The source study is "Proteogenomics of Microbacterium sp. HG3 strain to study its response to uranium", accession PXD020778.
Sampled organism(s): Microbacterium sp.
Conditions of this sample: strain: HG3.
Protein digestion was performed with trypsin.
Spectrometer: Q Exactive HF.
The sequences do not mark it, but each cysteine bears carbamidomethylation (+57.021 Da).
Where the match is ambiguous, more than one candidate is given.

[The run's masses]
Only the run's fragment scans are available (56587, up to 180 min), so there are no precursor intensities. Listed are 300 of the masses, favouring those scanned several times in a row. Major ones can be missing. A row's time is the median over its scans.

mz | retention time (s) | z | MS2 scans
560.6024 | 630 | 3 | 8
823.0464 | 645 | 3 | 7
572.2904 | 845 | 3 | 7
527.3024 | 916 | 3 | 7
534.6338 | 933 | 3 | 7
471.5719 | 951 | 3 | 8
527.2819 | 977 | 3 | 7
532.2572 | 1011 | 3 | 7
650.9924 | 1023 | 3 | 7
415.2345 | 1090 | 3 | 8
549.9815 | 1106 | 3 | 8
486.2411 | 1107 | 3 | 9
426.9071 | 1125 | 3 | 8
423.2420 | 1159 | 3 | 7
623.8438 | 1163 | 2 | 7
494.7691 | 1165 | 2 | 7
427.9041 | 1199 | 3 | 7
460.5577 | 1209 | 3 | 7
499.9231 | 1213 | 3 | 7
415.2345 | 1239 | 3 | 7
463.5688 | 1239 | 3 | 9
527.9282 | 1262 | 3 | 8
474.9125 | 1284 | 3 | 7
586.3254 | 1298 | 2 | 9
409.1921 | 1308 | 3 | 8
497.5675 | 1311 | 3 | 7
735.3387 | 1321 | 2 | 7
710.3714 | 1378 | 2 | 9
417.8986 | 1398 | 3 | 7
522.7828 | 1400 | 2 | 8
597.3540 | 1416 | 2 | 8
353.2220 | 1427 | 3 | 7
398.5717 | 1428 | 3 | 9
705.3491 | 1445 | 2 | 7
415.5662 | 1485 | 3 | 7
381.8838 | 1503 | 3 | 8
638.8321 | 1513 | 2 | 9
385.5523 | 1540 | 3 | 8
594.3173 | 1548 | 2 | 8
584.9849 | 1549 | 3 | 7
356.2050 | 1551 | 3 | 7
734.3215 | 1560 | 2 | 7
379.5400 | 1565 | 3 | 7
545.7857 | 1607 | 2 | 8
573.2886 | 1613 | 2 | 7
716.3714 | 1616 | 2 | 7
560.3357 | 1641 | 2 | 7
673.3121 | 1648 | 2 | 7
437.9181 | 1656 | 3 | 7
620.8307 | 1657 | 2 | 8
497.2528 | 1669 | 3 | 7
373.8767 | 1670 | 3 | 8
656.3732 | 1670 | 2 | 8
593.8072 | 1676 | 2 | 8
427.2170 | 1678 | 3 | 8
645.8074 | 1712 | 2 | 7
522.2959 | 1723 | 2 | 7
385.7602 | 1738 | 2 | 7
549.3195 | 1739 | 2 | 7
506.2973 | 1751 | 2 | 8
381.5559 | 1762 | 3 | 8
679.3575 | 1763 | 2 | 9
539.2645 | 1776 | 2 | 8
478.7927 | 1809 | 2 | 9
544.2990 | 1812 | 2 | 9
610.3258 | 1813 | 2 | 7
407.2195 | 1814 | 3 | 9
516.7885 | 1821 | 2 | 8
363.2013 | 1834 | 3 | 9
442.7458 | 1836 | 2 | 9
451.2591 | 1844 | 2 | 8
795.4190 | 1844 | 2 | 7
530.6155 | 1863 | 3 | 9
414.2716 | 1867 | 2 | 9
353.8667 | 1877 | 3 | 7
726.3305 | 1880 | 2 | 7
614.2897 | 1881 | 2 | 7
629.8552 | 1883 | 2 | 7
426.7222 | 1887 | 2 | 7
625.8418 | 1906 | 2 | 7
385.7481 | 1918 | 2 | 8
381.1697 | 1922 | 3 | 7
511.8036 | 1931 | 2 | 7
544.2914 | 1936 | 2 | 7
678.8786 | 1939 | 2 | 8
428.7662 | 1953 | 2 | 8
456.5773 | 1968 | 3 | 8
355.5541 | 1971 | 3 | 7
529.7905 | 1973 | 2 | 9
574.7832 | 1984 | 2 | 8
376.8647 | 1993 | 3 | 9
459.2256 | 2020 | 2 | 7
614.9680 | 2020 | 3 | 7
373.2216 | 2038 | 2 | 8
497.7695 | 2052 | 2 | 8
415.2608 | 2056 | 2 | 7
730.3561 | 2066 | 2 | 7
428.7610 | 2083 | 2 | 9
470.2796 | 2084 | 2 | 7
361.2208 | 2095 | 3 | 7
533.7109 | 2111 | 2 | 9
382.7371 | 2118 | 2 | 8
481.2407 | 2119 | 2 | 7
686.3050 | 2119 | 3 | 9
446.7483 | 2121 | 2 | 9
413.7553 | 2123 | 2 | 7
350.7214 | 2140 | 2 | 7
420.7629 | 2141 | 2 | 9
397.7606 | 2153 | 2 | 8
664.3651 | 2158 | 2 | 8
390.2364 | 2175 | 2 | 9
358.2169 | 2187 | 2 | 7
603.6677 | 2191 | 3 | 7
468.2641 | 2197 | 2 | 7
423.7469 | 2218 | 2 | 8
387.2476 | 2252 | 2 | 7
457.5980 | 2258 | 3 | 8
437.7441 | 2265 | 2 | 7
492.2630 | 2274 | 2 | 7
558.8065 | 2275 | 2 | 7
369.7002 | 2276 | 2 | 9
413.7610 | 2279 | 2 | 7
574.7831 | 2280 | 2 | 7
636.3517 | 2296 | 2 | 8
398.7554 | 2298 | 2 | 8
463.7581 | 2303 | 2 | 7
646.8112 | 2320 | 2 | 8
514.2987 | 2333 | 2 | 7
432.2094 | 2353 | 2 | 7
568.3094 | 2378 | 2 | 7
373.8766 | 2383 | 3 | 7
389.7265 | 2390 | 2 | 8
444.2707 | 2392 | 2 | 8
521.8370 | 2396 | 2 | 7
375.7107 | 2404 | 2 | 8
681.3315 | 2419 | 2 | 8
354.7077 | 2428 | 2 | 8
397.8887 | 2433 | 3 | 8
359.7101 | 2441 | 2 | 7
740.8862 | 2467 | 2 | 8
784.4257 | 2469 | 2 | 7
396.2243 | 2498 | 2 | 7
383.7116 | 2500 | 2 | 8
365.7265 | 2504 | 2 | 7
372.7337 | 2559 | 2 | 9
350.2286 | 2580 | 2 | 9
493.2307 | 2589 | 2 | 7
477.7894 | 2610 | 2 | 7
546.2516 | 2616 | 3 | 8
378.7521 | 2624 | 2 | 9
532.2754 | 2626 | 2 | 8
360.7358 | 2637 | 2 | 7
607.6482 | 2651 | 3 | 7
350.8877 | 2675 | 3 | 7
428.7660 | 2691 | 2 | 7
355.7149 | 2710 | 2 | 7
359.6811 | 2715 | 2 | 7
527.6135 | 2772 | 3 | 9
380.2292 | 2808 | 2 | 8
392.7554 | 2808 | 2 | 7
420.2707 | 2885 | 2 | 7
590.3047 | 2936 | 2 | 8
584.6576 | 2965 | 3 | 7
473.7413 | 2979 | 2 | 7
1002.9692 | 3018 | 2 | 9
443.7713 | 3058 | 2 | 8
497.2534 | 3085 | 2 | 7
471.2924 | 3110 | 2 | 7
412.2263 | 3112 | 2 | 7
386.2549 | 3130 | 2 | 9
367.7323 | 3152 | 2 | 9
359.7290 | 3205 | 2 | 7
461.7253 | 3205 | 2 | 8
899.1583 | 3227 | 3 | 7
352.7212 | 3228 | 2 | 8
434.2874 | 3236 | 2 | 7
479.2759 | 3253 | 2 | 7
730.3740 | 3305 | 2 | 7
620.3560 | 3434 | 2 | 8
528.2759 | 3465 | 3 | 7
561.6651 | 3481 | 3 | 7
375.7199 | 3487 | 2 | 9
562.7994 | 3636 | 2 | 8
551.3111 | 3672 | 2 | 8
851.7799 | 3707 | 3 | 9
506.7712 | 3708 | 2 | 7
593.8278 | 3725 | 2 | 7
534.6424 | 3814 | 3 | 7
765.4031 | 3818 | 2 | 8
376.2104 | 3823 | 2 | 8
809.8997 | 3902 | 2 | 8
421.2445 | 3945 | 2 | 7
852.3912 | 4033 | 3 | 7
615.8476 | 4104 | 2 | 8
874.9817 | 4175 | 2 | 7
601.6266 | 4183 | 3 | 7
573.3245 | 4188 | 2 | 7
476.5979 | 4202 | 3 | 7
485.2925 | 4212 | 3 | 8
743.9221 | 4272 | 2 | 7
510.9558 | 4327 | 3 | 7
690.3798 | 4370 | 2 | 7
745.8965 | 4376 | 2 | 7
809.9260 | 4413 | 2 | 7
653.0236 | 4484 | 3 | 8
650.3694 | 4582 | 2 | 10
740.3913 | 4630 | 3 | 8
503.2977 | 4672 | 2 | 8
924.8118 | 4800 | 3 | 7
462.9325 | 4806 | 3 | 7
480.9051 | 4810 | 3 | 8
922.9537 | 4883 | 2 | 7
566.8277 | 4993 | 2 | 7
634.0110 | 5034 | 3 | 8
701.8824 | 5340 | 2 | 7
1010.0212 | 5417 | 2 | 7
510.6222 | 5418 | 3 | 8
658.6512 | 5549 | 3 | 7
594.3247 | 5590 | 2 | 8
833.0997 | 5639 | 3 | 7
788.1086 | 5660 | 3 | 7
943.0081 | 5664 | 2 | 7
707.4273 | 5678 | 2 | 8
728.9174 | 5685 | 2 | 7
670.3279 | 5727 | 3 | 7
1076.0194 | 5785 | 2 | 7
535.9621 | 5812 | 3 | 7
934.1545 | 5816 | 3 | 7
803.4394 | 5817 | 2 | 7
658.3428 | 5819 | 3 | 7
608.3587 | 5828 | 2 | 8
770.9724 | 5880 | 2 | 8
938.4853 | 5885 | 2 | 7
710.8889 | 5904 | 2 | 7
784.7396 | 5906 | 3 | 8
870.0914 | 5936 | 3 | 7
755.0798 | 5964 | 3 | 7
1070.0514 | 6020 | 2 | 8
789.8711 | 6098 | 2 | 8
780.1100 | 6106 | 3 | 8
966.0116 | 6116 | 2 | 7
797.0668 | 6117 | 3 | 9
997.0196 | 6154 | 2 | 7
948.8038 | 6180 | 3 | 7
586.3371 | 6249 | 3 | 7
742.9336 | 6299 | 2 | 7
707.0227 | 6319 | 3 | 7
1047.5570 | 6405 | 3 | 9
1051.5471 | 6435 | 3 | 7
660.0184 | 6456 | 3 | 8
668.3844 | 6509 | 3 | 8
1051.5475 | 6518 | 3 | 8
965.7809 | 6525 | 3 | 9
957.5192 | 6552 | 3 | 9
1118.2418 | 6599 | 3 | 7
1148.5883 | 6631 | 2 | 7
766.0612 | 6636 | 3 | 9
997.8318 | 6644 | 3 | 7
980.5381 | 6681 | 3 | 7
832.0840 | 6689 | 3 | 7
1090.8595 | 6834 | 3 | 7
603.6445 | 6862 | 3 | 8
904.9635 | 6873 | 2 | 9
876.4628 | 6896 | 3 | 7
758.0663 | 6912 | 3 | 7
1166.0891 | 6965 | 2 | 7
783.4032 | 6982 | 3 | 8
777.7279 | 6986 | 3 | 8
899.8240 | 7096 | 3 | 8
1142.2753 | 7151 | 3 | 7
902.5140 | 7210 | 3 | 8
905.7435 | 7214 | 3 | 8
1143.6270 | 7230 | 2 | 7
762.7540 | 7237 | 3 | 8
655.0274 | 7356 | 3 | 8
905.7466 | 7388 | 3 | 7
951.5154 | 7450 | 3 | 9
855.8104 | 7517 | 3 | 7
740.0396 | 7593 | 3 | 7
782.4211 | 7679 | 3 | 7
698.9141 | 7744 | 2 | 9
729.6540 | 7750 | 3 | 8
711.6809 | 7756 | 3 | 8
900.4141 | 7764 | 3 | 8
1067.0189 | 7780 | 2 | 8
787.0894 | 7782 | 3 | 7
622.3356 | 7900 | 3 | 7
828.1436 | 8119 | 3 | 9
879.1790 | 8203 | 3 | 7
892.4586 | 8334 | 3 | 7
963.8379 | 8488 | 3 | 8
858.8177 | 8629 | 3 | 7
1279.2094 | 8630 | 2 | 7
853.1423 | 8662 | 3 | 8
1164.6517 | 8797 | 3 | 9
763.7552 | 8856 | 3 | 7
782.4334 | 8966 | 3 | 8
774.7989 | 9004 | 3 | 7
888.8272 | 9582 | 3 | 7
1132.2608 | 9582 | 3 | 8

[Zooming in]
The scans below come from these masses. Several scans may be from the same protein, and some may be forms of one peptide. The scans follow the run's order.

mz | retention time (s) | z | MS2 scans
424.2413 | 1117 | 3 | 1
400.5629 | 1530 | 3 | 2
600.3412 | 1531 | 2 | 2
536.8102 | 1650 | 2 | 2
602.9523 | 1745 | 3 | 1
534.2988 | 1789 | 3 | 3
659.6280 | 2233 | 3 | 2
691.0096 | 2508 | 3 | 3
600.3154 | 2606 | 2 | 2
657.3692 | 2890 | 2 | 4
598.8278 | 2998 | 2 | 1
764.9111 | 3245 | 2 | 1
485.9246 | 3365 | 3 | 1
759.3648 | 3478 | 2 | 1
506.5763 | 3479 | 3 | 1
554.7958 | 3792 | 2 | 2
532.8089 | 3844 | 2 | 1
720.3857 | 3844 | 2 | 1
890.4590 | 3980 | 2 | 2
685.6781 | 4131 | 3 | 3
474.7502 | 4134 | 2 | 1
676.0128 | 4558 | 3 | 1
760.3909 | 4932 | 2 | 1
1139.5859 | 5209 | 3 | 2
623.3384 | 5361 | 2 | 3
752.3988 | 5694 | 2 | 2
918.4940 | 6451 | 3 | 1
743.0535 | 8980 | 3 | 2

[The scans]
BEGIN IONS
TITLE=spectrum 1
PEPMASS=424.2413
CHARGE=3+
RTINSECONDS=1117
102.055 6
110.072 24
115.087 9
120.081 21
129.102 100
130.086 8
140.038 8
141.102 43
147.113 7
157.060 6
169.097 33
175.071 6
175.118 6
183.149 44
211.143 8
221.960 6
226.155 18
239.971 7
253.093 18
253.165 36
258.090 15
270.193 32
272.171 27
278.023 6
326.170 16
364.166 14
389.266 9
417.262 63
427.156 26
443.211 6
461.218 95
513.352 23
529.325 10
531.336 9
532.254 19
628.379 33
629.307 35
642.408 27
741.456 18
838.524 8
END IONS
Annotation: imm F at 120.08; y1-18 at 129.10; y1-17 at 130.09; internal PA-28 at 141.10; y1 at 147.11; internal PA at 169.10; internal PK at 226.16; b2-17 at 253.17; internal PC at 258.09; b2 at 270.19; y3 at 364.17; a3 at 389.27; b3 at 417.26; y4 at 461.22; internal RFPK at 529.33; y5 at 532.25; y6 at 629.31; b5 at 642.41
Sequence: LRFPKPAPCGK
How sure: confident

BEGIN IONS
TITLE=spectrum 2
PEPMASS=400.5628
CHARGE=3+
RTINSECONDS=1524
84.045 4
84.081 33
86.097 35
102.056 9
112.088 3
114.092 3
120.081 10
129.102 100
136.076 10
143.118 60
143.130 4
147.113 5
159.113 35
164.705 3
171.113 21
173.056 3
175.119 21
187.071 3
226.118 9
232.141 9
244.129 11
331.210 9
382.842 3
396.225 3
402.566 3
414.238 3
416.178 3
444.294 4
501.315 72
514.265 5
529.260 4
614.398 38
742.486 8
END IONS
Annotation: imm K-17 at 84.08; imm L/I at 86.10; imm R-17 at 112.09; a2 at 143.12; b2 at 171.11; internal DG at 173.06; y1 at 175.12; internal AD at 187.07; y2 at 232.14; internal DK at 244.13; y3 at 331.21; internal GDKI at 414.24; internal DGDK at 416.18; y4 at 444.29; y5 at 501.32; y6 at 614.40; y7 at 742.49
Sequence: VADGDKIGLVGR
How sure: confident

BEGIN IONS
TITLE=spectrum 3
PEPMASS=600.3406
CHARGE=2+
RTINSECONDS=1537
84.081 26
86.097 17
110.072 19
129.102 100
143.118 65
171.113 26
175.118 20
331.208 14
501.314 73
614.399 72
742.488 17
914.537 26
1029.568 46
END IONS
Same neutral mass as scan 2, in a different charge state and at about the same time. Shared peaks include that scan's b2, y1, y3, y5, y6 and y7.
Annotation: imm K-17 at 84.08; imm L/I at 86.10; a2 at 143.12; b2 at 171.11; y1 at 175.12; y3 at 331.21; y5 at 501.31; y6 at 614.40; y7 at 742.49; y9 at 914.54; y10 at 1029.57
Sequence: VADGDKIGLVGR
How sure: confident

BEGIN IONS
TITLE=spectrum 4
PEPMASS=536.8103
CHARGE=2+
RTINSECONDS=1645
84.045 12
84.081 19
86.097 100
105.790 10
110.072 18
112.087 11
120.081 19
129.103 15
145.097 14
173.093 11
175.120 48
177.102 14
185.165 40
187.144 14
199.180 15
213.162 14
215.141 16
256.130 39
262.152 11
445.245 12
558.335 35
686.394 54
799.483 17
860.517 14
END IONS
Annotation: imm Q-17 at 84.05; imm L/I at 86.10; imm R-17 at 112.09; a2 at 145.10; b2 at 173.09; y1 at 175.12; internal TL-28 at 187.14; internal TL at 215.14; b3-18 at 256.13; y4 at 445.25; y5 at 558.34; y6 at 686.39; y7 at 799.48
Sequence: ATTLQLQAAR
How sure: confident

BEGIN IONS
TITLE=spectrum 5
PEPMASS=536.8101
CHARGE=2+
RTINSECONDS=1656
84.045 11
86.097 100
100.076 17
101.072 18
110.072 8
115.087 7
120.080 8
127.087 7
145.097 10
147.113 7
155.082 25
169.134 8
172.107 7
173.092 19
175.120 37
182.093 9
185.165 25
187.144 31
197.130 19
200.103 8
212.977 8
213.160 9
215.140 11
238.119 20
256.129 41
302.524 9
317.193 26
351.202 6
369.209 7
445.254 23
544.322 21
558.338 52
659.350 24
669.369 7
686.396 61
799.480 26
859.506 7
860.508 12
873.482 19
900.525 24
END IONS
Same precursor as scan 4 and at about the same time. Recurring here: scan 4's b2, y1, y4, y5, y6 and y7.
Annotation: imm Q-17 at 84.05; imm L/I at 86.10; imm Q at 101.07; a2 at 145.10; b2-18 at 155.08; internal QA-28 at 172.11; b2 at 173.09; y1 at 175.12; internal TL-28 at 187.14; internal TL-18 at 197.13; internal QA at 200.10; internal TL at 215.14; b3-18 at 256.13; y3 at 317.19; y4 at 445.25; y5 at 558.34; y6-17 at 669.37; y6 at 686.40; y7 at 799.48; y8 at 900.53
Sequence: ATTLQLQAAR
How sure: confident

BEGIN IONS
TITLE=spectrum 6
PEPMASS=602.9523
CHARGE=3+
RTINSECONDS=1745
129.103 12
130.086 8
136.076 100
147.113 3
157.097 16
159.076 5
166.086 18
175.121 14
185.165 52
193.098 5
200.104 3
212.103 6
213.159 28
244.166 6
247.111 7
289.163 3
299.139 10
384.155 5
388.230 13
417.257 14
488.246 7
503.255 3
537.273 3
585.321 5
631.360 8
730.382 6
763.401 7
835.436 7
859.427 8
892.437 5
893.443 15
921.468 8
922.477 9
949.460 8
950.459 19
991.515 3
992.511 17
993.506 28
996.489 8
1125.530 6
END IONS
Annotation: a2 at 129.10; imm Y at 136.08; b2 at 157.10; y1 at 175.12; y2 at 289.16; internal GYY at 384.16; y3 at 388.23; y4 at 503.26; y6 at 730.38; y7 at 859.43; y8 at 996.49; y9 at 1125.53
Sequence: VGYYAQEHENLDVNR
How sure: confident

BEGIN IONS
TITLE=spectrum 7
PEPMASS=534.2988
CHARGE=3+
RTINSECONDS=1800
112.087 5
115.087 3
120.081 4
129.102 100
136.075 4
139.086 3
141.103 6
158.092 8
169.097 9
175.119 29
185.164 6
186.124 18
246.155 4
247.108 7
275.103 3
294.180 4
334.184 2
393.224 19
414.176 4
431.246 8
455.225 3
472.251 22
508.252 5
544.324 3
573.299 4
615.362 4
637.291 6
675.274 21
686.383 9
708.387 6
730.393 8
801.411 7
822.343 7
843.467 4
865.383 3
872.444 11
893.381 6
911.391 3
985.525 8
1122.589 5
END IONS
Annotation: imm R-17 at 112.09; y1-17 at 158.09; b2-17 at 169.10; y1 at 175.12; b2 at 186.12; internal PPV at 294.18; y4-17 at 455.23; y4 at 472.25; internal PPVHL at 544.32; y5 at 573.30; internal PPVHLA at 615.36; y6 at 686.38; y13^2+ at 708.39; y7 at 801.41; y8 at 872.44; y9 at 985.53; y10 at 1122.59
Sequence: GKPPVHLADLTPAER
How sure: confident

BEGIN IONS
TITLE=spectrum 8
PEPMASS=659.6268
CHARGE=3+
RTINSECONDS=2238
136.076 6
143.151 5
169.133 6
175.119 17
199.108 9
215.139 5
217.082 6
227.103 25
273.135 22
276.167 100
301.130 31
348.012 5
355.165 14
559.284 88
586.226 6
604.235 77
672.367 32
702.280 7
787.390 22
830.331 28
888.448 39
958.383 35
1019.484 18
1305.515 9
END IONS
Annotation: imm Y at 136.08; y1 at 175.12; internal PE-28 at 199.11; internal TD at 217.08; internal PE at 227.10; a2 at 273.14; y2 at 276.17; b2 at 301.13; y5 at 559.28; b5-18 at 586.23; b5 at 604.24; y6 at 672.37; internal PEQMTD at 702.28; y7 at 787.39; b7 at 830.33; y8 at 888.45; b8 at 958.38; y9 at 1019.48; b11 at 1305.52
Sequence: HYTSDPEQMTDLPADTR
How sure: confident

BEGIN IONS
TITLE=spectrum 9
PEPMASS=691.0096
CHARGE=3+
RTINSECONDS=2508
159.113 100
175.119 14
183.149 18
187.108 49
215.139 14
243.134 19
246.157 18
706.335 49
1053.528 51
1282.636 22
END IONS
Annotation: a2 at 159.11; y1 at 175.12; b2 at 187.11; internal IT at 215.14; internal LE at 243.13; y2 at 246.16; y6 at 706.34; y9 at 1053.53; y12 at 1282.64
Sequence: SVLENM(ox)VSAAPHITETEAR
How sure: fairly confident

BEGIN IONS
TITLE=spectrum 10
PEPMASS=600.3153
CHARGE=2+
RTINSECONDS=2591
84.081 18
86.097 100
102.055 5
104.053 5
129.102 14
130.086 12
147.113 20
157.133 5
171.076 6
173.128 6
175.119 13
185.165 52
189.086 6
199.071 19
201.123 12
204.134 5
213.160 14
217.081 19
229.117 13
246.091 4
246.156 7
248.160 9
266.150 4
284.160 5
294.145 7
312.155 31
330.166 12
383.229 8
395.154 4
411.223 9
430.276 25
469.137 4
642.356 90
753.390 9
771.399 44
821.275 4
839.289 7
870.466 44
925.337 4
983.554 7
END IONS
Annotation: imm L/I at 86.10; a1 at 102.06; internal SI-28 at 173.13; y1 at 175.12; internal IV-28 at 185.17; a2 at 189.09; b2-18 at 199.07; internal SI at 201.12; internal IV at 213.16; b2 at 217.08; internal VE at 229.12; y2 at 246.16; b3-18 at 312.16; b3 at 330.17; b4-18 at 411.22; y4 at 430.28; y6 at 642.36; y7-18 at 753.39; y7 at 771.40; y8 at 870.47; y9 at 983.55
Sequence: ESIVEPDAIAR
How sure: confident

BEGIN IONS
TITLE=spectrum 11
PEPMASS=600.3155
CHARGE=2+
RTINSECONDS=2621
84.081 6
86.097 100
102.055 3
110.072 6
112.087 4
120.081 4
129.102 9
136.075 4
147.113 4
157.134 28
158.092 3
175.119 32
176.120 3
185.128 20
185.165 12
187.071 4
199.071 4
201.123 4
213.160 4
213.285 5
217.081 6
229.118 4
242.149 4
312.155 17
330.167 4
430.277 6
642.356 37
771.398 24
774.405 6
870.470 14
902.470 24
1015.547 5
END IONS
Same precursor as scan 10. The peaks in common include scan 10's b2, b3, y1, y4, y6, y7 and y8.
Annotation: imm L/I at 86.10; a1 at 102.06; imm R-17 at 112.09; internal AI-28 at 157.13; y1-17 at 158.09; y1 at 175.12; internal AI at 185.13; internal IV-28 at 185.17; internal DA at 187.07; b2-18 at 199.07; internal SI at 201.12; internal IV at 213.16; b2 at 217.08; internal VE at 229.12; b3-18 at 312.16; b3 at 330.17; y4 at 430.28; y6 at 642.36; y7 at 771.40; y8 at 870.47
Sequence: ESIVEPDAIAR
How sure: confident

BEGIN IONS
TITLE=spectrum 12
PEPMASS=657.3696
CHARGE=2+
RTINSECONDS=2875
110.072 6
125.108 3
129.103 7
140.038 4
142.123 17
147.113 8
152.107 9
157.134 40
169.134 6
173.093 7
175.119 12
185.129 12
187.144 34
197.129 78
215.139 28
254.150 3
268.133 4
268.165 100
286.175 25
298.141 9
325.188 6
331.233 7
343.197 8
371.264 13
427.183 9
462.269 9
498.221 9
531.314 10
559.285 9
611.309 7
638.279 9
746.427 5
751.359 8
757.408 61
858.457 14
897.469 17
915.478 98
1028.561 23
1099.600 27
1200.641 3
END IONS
Annotation: y1-18 at 129.10; y1 at 147.11; internal AI-28 at 157.13; internal TA at 173.09; internal AI at 185.13; a2 at 187.14; b2-18 at 197.13; b2 at 215.14; b3-18 at 268.17; b3 at 286.18; internal PEA at 298.14; y3 at 331.23; internal TAIG at 343.20; internal PEAE at 427.18; internal PEAEA at 498.22; y5 at 531.31; y7 at 757.41; y8 at 858.46; y9-18 at 897.47; y9 at 915.48; y10 at 1028.56; y11 at 1099.60; y12 at 1200.64
Sequence: LTAIGTPEAEALK
How sure: confident

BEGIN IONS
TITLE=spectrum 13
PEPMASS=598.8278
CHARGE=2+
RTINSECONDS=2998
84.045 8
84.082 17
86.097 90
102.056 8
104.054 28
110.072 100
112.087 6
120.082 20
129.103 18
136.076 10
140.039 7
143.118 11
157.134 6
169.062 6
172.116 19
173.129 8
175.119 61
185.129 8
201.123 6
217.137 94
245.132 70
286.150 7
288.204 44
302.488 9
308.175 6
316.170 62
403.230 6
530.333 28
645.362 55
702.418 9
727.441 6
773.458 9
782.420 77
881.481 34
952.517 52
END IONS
Annotation: imm E-18 at 84.05; imm L/I at 86.10; imm E at 102.06; imm M at 104.05; imm H at 110.07; imm R-17 at 112.09; internal LA-28 at 157.13; y1 at 175.12; internal LA at 185.13; a2 at 217.14; b2 at 245.13; y2 at 288.20; internal AVH at 308.18; b3 at 316.17; y4 at 530.33; y5 at 645.36; y6 at 782.42; y7 at 881.48; y8 at 952.52
Sequence: MLAVHDLEIR
How sure: confident

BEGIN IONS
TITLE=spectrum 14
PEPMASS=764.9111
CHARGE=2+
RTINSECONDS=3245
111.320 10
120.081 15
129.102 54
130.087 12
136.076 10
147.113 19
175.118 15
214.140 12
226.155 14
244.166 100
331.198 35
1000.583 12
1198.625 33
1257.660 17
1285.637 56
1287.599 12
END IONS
Annotation: imm F at 120.08; y1-18 at 129.10; y1-17 at 130.09; y1 at 147.11; y2-18 at 226.16; y2 at 244.17; y3 at 331.20; y9 at 1000.58; b11 at 1198.63
Sequence: DAEGRPLLQFASPK
How sure: fairly confident

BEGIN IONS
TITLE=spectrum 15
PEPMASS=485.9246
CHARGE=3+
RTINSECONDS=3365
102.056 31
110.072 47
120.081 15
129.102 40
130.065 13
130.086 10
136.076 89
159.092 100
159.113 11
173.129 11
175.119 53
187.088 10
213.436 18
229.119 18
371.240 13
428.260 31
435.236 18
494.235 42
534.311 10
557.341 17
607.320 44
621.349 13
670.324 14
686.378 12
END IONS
Annotation: imm E at 102.06; imm H at 110.07; y1 at 175.12; y3-64 at 371.24; y3 at 435.24; b5 at 494.24; y4 at 534.31; y5-64 at 557.34; b6 at 607.32; y5 at 621.35
Sequence: LHDGALVESVLM(ox)R
How sure: confident

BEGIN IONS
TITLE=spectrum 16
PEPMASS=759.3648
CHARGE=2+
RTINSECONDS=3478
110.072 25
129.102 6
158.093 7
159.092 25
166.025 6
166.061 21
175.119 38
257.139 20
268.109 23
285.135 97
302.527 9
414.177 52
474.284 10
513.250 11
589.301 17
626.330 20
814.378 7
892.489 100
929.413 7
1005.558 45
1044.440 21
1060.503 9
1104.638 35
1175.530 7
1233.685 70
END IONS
Annotation: y1-17 at 158.09; imm W at 159.09; y1 at 175.12; y3 at 474.28; y4 at 589.30; b7 at 814.38; b8 at 929.41; b9 at 1044.44; y9 at 1060.50; y10 at 1175.53
Sequence: WRDAVADDDLWR
How sure: fairly confident
Likely interfering peptide: FHEVLPTYVSGIR [z=2] - b2 at 285.14; b3 at 414.18; b5 at 626.33; y8 at 892.49; y10 at 1104.64; y11 at 1233.69

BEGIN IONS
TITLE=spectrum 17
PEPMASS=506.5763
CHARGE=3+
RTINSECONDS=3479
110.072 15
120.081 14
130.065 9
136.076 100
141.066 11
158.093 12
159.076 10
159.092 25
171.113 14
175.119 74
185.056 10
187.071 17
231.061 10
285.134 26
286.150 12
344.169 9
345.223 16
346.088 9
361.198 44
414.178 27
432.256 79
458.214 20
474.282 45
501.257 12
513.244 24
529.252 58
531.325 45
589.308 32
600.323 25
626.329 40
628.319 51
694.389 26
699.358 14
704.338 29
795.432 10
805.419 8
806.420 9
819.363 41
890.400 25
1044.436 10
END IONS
Same neutral mass as scan 16, in a different charge state and at about the same time. Shared peaks include that scan's b9, y1, y3 and y4.
Annotation: y1-17 at 158.09; internal DA-28 at 159.08; imm W at 159.09; internal AV at 171.11; y1 at 175.12; internal DA at 187.07; internal DD at 231.06; y4-18^2+ at 286.15; y2-17 at 344.17; internal DDD at 346.09; y2 at 361.20; b3 at 458.21; y3 at 474.28; a4 at 501.26; b4 at 529.25; y4 at 589.31; a5 at 600.32; b5 at 628.32; b6 at 699.36; y5 at 704.34; y6 at 819.36; y7 at 890.40; b9 at 1044.44
Sequence: WRDAVADDDLWR
How sure: confident
Likely interfering peptide: FHEVLPTYVSGIR [z=3] - b2 at 285.13; y3 at 345.22; b3 at 414.18; y4 at 432.26; b4 at 513.24; y5 at 531.33; b5 at 626.33; y6 at 694.39; y7 at 795.43

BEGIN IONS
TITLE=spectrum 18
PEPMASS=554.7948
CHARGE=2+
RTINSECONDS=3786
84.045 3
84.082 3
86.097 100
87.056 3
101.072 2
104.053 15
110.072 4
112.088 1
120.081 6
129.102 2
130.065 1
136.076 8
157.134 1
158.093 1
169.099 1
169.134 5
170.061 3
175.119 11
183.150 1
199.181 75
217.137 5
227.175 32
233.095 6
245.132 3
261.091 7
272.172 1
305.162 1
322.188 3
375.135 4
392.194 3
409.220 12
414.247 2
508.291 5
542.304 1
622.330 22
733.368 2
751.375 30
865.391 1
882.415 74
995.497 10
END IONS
Annotation: imm E-18 at 84.05; imm L/I at 86.10; imm N at 87.06; imm M at 104.05; imm R-17 at 112.09; imm F at 120.08; y1-17 at 158.09; y1 at 175.12; a2 at 199.18; internal LM-28 at 217.14; b2 at 227.18; internal ME-28 at 233.10; internal LM at 245.13; internal ME at 261.09; y2-17 at 305.16; y2 at 322.19; internal MEN at 375.14; y3-17 at 392.19; y3 at 409.22; y4 at 508.29; y5 at 622.33; y6-18 at 733.37; y6 at 751.38; y7-17 at 865.39; y7 at 882.42; y8 at 995.50
Sequence: LLMENVSFR
How sure: confident

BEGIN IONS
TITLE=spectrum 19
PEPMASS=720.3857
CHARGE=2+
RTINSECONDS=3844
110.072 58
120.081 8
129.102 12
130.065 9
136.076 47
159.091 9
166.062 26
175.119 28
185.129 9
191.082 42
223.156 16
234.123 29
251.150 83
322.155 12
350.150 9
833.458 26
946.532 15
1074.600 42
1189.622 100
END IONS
Annotation: imm H at 110.07; y1 at 175.12; internal AL at 185.13; a2 at 223.16; b2 at 251.15; y7 at 833.46; y8 at 946.53; y10 at 1074.60; y11 at 1189.62
Sequence: LHDGALVESVLMR
How sure: fairly confident

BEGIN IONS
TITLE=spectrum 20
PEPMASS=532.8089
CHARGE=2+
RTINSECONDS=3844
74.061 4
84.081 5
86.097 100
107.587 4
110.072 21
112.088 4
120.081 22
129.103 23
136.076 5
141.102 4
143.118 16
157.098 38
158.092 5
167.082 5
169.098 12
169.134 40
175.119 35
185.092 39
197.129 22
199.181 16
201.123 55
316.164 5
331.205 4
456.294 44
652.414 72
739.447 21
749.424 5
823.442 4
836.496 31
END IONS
Annotation: imm L/I at 86.10; imm R-17 at 112.09; internal PA-28 at 141.10; internal PS-28 at 157.10; y1-17 at 158.09; internal PS-18 at 167.08; internal PA at 169.10; internal PV-28 at 169.13; y1 at 175.12; internal PS at 185.09; internal PV at 197.13; a2 at 201.12; y4 at 456.29; y6 at 652.41; y7 at 739.45; y8 at 836.50
Sequence: DLPSPVPALR
How sure: confident

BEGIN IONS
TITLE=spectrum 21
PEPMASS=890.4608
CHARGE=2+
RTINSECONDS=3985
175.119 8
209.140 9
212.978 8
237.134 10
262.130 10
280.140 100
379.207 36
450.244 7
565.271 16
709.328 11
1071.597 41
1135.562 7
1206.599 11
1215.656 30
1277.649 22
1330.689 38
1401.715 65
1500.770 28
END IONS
Annotation: y1 at 175.12; internal HV-28 at 209.14; internal HV at 237.13; b3-18 at 262.13; b3 at 280.14; b4 at 379.21; b5 at 450.24; b6 at 565.27; b8 at 709.33; y10 at 1071.60; y12 at 1215.66; y13 at 1330.69; y14 at 1401.72; y15 at 1500.77
Sequence: AAHVADGSPLAVLNASMR
How sure: fairly confident

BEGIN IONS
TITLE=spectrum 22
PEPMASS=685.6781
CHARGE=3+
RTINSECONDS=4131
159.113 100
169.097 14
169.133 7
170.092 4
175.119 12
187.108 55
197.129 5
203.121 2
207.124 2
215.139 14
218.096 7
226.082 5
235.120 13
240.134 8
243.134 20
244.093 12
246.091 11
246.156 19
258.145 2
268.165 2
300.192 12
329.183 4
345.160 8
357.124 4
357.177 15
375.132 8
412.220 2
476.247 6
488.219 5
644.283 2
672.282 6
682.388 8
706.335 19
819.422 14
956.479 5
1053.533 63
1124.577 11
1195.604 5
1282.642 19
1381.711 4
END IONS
Against scan 9, the neutral mass is about 15.99 Da lighter. The peaks in common include scan 9's b2, y1, y2, y6, y9 and y12.
Annotation: a2 at 159.11; b2-18 at 169.10; y1 at 175.12; b2 at 187.11; internal IT-18 at 197.13; internal PH-28 at 207.12; internal IT at 215.14; internal NM-28 at 218.10; internal EN-18 at 226.08; internal PH at 235.12; internal AAP at 240.13; internal LE at 243.13; internal EN at 244.09; internal NM at 246.09; y2 at 246.16; internal VSA at 258.15; b3 at 300.19; internal VSAA at 329.18; y6-17^2+ at 345.16; internal ENM-18 at 357.12; internal LEN at 357.18; internal ENM at 375.13; y4 at 476.25; internal LENM at 488.22; y6 at 706.34; y7 at 819.42; y8 at 956.48; y9 at 1053.53; y10 at 1124.58; y11 at 1195.60; y12 at 1282.64; y13 at 1381.71
Sequence: SVLENMVSAAPHITETEAR
How sure: confident

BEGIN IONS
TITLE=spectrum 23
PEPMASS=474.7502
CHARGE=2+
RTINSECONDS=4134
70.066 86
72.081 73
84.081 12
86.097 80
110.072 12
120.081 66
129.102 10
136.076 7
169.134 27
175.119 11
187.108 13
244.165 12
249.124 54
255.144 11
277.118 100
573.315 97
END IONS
Annotation: imm P at 70.07; imm V at 72.08; imm F at 120.08; y1 at 175.12; a2 at 249.12; y2-17 at 255.14; b2 at 277.12; y5 at 573.32
Sequence: FEVPGFPR
How sure: leaning

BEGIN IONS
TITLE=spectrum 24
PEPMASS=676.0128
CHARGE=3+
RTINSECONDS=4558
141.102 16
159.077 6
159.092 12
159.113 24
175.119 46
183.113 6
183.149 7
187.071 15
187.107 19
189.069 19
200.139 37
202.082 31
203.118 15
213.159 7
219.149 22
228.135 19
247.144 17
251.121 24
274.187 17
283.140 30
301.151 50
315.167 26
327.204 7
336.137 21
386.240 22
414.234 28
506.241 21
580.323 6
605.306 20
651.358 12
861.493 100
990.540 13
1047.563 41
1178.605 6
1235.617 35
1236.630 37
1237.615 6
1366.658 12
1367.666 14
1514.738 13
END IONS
Annotation: internal GE-28 at 159.08; a2 at 159.11; y1 at 175.12; internal GE at 187.07; b2 at 187.11; internal MG at 189.07; internal NI-28 at 200.14; internal SN at 202.08; internal IV at 213.16; internal VF-28 at 219.15; internal NI at 228.14; internal VF at 247.14; b3-18 at 283.14; b3 at 301.15; internal SNI at 315.17; internal NIV at 327.20; internal FMG at 336.14; a4 at 386.24; b4 at 414.23; y4 at 580.32; y5 at 651.36; y7 at 861.49; y8 at 990.54; y9 at 1047.56; y10 at 1178.61; y11 at 1235.62; y11 iso1 at 1236.63; y12 at 1366.66; y12 iso1 at 1367.67
Sequence: VSNIVFMGMGEPLANYKR
How sure: confident

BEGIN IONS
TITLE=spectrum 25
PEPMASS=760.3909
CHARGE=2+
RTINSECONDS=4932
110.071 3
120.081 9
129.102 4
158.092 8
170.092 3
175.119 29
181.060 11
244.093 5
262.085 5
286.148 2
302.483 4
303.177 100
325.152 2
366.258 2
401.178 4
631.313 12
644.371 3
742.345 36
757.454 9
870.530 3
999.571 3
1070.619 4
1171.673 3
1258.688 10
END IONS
Annotation: y1-17 at 158.09; y1 at 175.12; b2 at 262.09; y5 at 644.37; y6 at 757.45; y9 at 1070.62; y10 at 1171.67; y11 at 1258.69
Sequence: NM(ox)STAEIIEQIVR
How sure: confident

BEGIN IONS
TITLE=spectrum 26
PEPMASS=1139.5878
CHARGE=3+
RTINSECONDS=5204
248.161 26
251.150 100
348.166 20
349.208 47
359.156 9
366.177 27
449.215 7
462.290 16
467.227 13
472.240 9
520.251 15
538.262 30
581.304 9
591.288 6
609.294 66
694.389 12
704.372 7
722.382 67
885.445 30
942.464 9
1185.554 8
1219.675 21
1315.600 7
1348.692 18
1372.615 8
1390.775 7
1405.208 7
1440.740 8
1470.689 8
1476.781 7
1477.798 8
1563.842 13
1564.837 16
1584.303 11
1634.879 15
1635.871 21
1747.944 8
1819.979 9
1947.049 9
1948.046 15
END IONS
Annotation: y2 at 248.16; b2 at 251.15; b3-18 at 348.17; y3 at 349.21; internal DTAA at 359.16; b3 at 366.18; b4-18 at 449.22; y4 at 462.29; b4 at 467.23; b5-18 at 520.25; b5 at 538.26; a6 at 581.30; b6-18 at 591.29; b6 at 609.29; a7 at 694.39; b7-18 at 704.37; b7 at 722.38; b8 at 885.45; b9 at 942.46; b11 at 1185.55; y10 at 1219.68; b14 at 1470.69; y13 at 1476.78; y14 at 1563.84; y14 iso1 at 1564.84; y15 at 1634.88; y15 iso1 at 1635.87; y16 at 1747.94; y19 at 1947.05; y19 iso1 at 1948.05
Sequence: HIDTAAIYGNEEGVGAAIASSGIPRDELFITTK
How sure: confident

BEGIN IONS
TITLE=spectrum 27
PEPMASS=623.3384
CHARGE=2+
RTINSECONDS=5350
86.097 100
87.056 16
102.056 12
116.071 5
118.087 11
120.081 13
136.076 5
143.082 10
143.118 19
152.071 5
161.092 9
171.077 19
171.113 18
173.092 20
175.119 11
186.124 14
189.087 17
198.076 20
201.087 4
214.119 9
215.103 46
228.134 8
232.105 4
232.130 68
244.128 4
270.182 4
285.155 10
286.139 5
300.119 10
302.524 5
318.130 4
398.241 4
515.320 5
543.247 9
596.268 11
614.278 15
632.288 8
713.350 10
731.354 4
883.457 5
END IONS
Annotation: imm L/I at 86.10; imm N at 87.06; imm E at 102.06; y1 at 118.09; internal AA at 143.08; internal AV-28 at 143.12; a2 at 161.09; b2-18 at 171.08; internal AV at 171.11; internal AT at 173.09; b2 at 189.09; internal EA at 201.09; y2-18 at 214.12; y2-17 at 215.10; internal IN at 228.13; y2 at 232.13; internal ATA at 244.13; internal VLG at 270.18; internal GIN at 285.16; b3-18 at 300.12; b3 at 318.13; internal LGIN at 398.24; y5 at 515.32; b6-18 at 543.25; b7-18 at 614.28; b7 at 632.29; b8-18 at 713.35; b8 at 731.35; b10-18 at 883.46
Sequence: STEATAAVLGINV
How sure: confident

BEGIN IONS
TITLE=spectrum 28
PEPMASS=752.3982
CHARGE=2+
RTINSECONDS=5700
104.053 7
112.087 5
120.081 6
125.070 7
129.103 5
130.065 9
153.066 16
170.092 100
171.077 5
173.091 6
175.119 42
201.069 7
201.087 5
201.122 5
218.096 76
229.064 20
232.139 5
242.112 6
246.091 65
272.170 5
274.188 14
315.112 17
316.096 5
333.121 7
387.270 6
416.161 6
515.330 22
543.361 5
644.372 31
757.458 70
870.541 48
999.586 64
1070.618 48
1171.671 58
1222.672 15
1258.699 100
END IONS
Relative to scan 25, this peptide measures about 15.99 Da lighter. Shared peaks include scan 25's y1, y5, y6, y9, y10 and y11.
Annotation: imm M at 104.05; imm R-17 at 112.09; internal TA at 173.09; y1 at 175.12; internal AE at 201.09; a2 at 218.10; b2-17 at 229.06; b2 at 246.09; y2 at 274.19; b3-18 at 315.11; b3-17 at 316.10; b3 at 333.12; y3 at 387.27; b4-18 at 416.16; y4 at 515.33; y5 at 644.37; y6 at 757.46; y7 at 870.54; y8 at 999.59; y9 at 1070.62; y10 at 1171.67; y11 at 1258.70
Sequence: NMSTAEIIEQIVR
How sure: confident

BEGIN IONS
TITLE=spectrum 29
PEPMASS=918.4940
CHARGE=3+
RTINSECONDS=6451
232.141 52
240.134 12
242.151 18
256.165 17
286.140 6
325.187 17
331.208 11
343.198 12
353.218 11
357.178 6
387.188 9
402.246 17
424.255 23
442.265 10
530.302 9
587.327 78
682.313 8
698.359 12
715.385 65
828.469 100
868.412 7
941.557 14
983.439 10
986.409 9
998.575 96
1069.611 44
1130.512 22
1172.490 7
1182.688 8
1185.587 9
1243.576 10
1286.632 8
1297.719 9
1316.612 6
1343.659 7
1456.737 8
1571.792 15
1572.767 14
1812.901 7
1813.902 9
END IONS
Annotation: y2 at 232.14; internal IQ at 242.15; b3 at 256.17; internal GLD at 286.14; b4-18 at 325.19; y3 at 331.21; b4 at 343.20; internal DLAG at 357.18; internal TGLD at 387.19; y4 at 402.25; b5-18 at 424.26; b5 at 442.27; y5 at 530.30; y6 at 587.33; y7-17 at 698.36; y7 at 715.39; y8 at 828.47; y9 at 941.56; y10 at 998.58; y11 at 1069.61; y12 at 1182.69; b12 at 1185.59; b13 at 1286.63; y13 at 1297.72; b14 at 1343.66; b15 at 1456.74; b19 at 1812.90; b19 iso1 at 1813.90
Sequence: ALASVFDSVHSATGLDLAGIIQGQAVGR
How sure: confident

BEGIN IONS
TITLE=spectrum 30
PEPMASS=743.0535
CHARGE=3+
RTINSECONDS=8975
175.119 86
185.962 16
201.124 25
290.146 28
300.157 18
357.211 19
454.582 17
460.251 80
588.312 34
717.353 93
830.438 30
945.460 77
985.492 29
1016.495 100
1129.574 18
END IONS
Annotation: y1 at 175.12; b2 at 201.12; y2 at 290.15; internal GIE at 300.16; b4 at 357.21; y4 at 460.25; y5 at 588.31; y6 at 717.35; y7 at 830.44; y8 at 945.46; b10 at 985.49; y9 at 1016.50; y10 at 1129.57
Sequence: LSVGIEDVGDLIADLEQGLDR
How sure: confident

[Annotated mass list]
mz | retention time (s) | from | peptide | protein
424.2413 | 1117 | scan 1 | LRFPKPAPCGK | ABC-F family ATP-binding cassette domain-containing protein (A0AAJ6AQM1)
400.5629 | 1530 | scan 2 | VADGDKIGLVGR | ABC-F family ATP-binding cassette domain-containing protein (A0AAJ6AQM1)
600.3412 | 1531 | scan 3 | VADGDKIGLVGR | ABC-F family ATP-binding cassette domain-containing protein (A0AAJ6AQM1)
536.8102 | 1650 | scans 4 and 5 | ATTLQLQAAR | ABC-F family ATP-binding cassette domain-containing protein (A0AAJ6AQM1)
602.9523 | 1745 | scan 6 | VGYYAQEHENLDVNR | ABC-F family ATP-binding cassette domain-containing protein (A0AAJ6AQM1)
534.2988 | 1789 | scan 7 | GKPPVHLADLTPAER | rlmN
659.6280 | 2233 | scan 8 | HYTSDPEQMTDLPADTR | rlmN
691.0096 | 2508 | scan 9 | SVLENM(ox)VSAAPHITETEAR | ABC-F family ATP-binding cassette domain-containing protein (A0AAJ6AQM1)
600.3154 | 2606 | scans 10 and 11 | ESIVEPDAIAR | -
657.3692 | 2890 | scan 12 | LTAIGTPEAEALK | -
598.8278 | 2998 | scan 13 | MLAVHDLEIR | ABC-F family ATP-binding cassette domain-containing protein (A0AAJ6AQM1)
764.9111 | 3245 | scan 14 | DAEGRPLLQFASPK | rlmN
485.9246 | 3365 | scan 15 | LHDGALVESVLM(ox)R | rlmN
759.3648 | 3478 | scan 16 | WRDAVADDDLWR | -
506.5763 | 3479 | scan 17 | WRDAVADDDLWR | -
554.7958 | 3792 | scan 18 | LLMENVSFR | ABC-F family ATP-binding cassette domain-containing protein (A0AAJ6AQM1)
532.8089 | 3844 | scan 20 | DLPSPVPALR | -
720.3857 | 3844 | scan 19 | LHDGALVESVLMR | rlmN
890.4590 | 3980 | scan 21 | AAHVADGSPLAVLNASMR | pheS
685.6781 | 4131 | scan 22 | SVLENMVSAAPHITETEAR | ABC-F family ATP-binding cassette domain-containing protein (A0AAJ6AQM1)
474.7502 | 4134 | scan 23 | FEVPGFPR (uncertain) | Family 20 glycosylhydrolase (A0ACD4B9G7), if the peptide is right
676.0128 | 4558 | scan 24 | VSNIVFMGMGEPLANYKR | rlmN
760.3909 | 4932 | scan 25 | NM(ox)STAEIIEQIVR | rlmN
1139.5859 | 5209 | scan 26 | HIDTAAIYGNEEGVGAAIASSGIPRDELFITTK | -
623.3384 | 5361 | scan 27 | STEATAAVLGINV | -
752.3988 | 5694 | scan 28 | NMSTAEIIEQIVR | rlmN
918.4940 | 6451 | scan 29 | ALASVFDSVHSATGLDLAGIIQGQAVGR | -
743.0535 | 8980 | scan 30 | LSVGIEDVGDLIADLEQGLDR | -

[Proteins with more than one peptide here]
- Scans 1, 2, 3, 4, 5, 6, 9, 13, 18 and 22: 7 peptides of ABC-F family ATP-binding cassette domain-containing protein (PWF71_07410, A0AAJ6AQM1, Microbacterium maritypicum). These scans cover residues 1-10, 15-35, 267-276, 313-323 and 390-423 of its 532 residues.
- Scans 7, 8, 14, 15, 19, 24, 25 and 28: 6 peptides of Probable dual-specificity RNA methyltransferase RlmN (rlmN, A0A4Y4BAH4, Microbacterium maritypicum). These scans cover residues 48-61, 63-77, 101-117, 149-161, 193-205 and 228-245 of its 433 residues.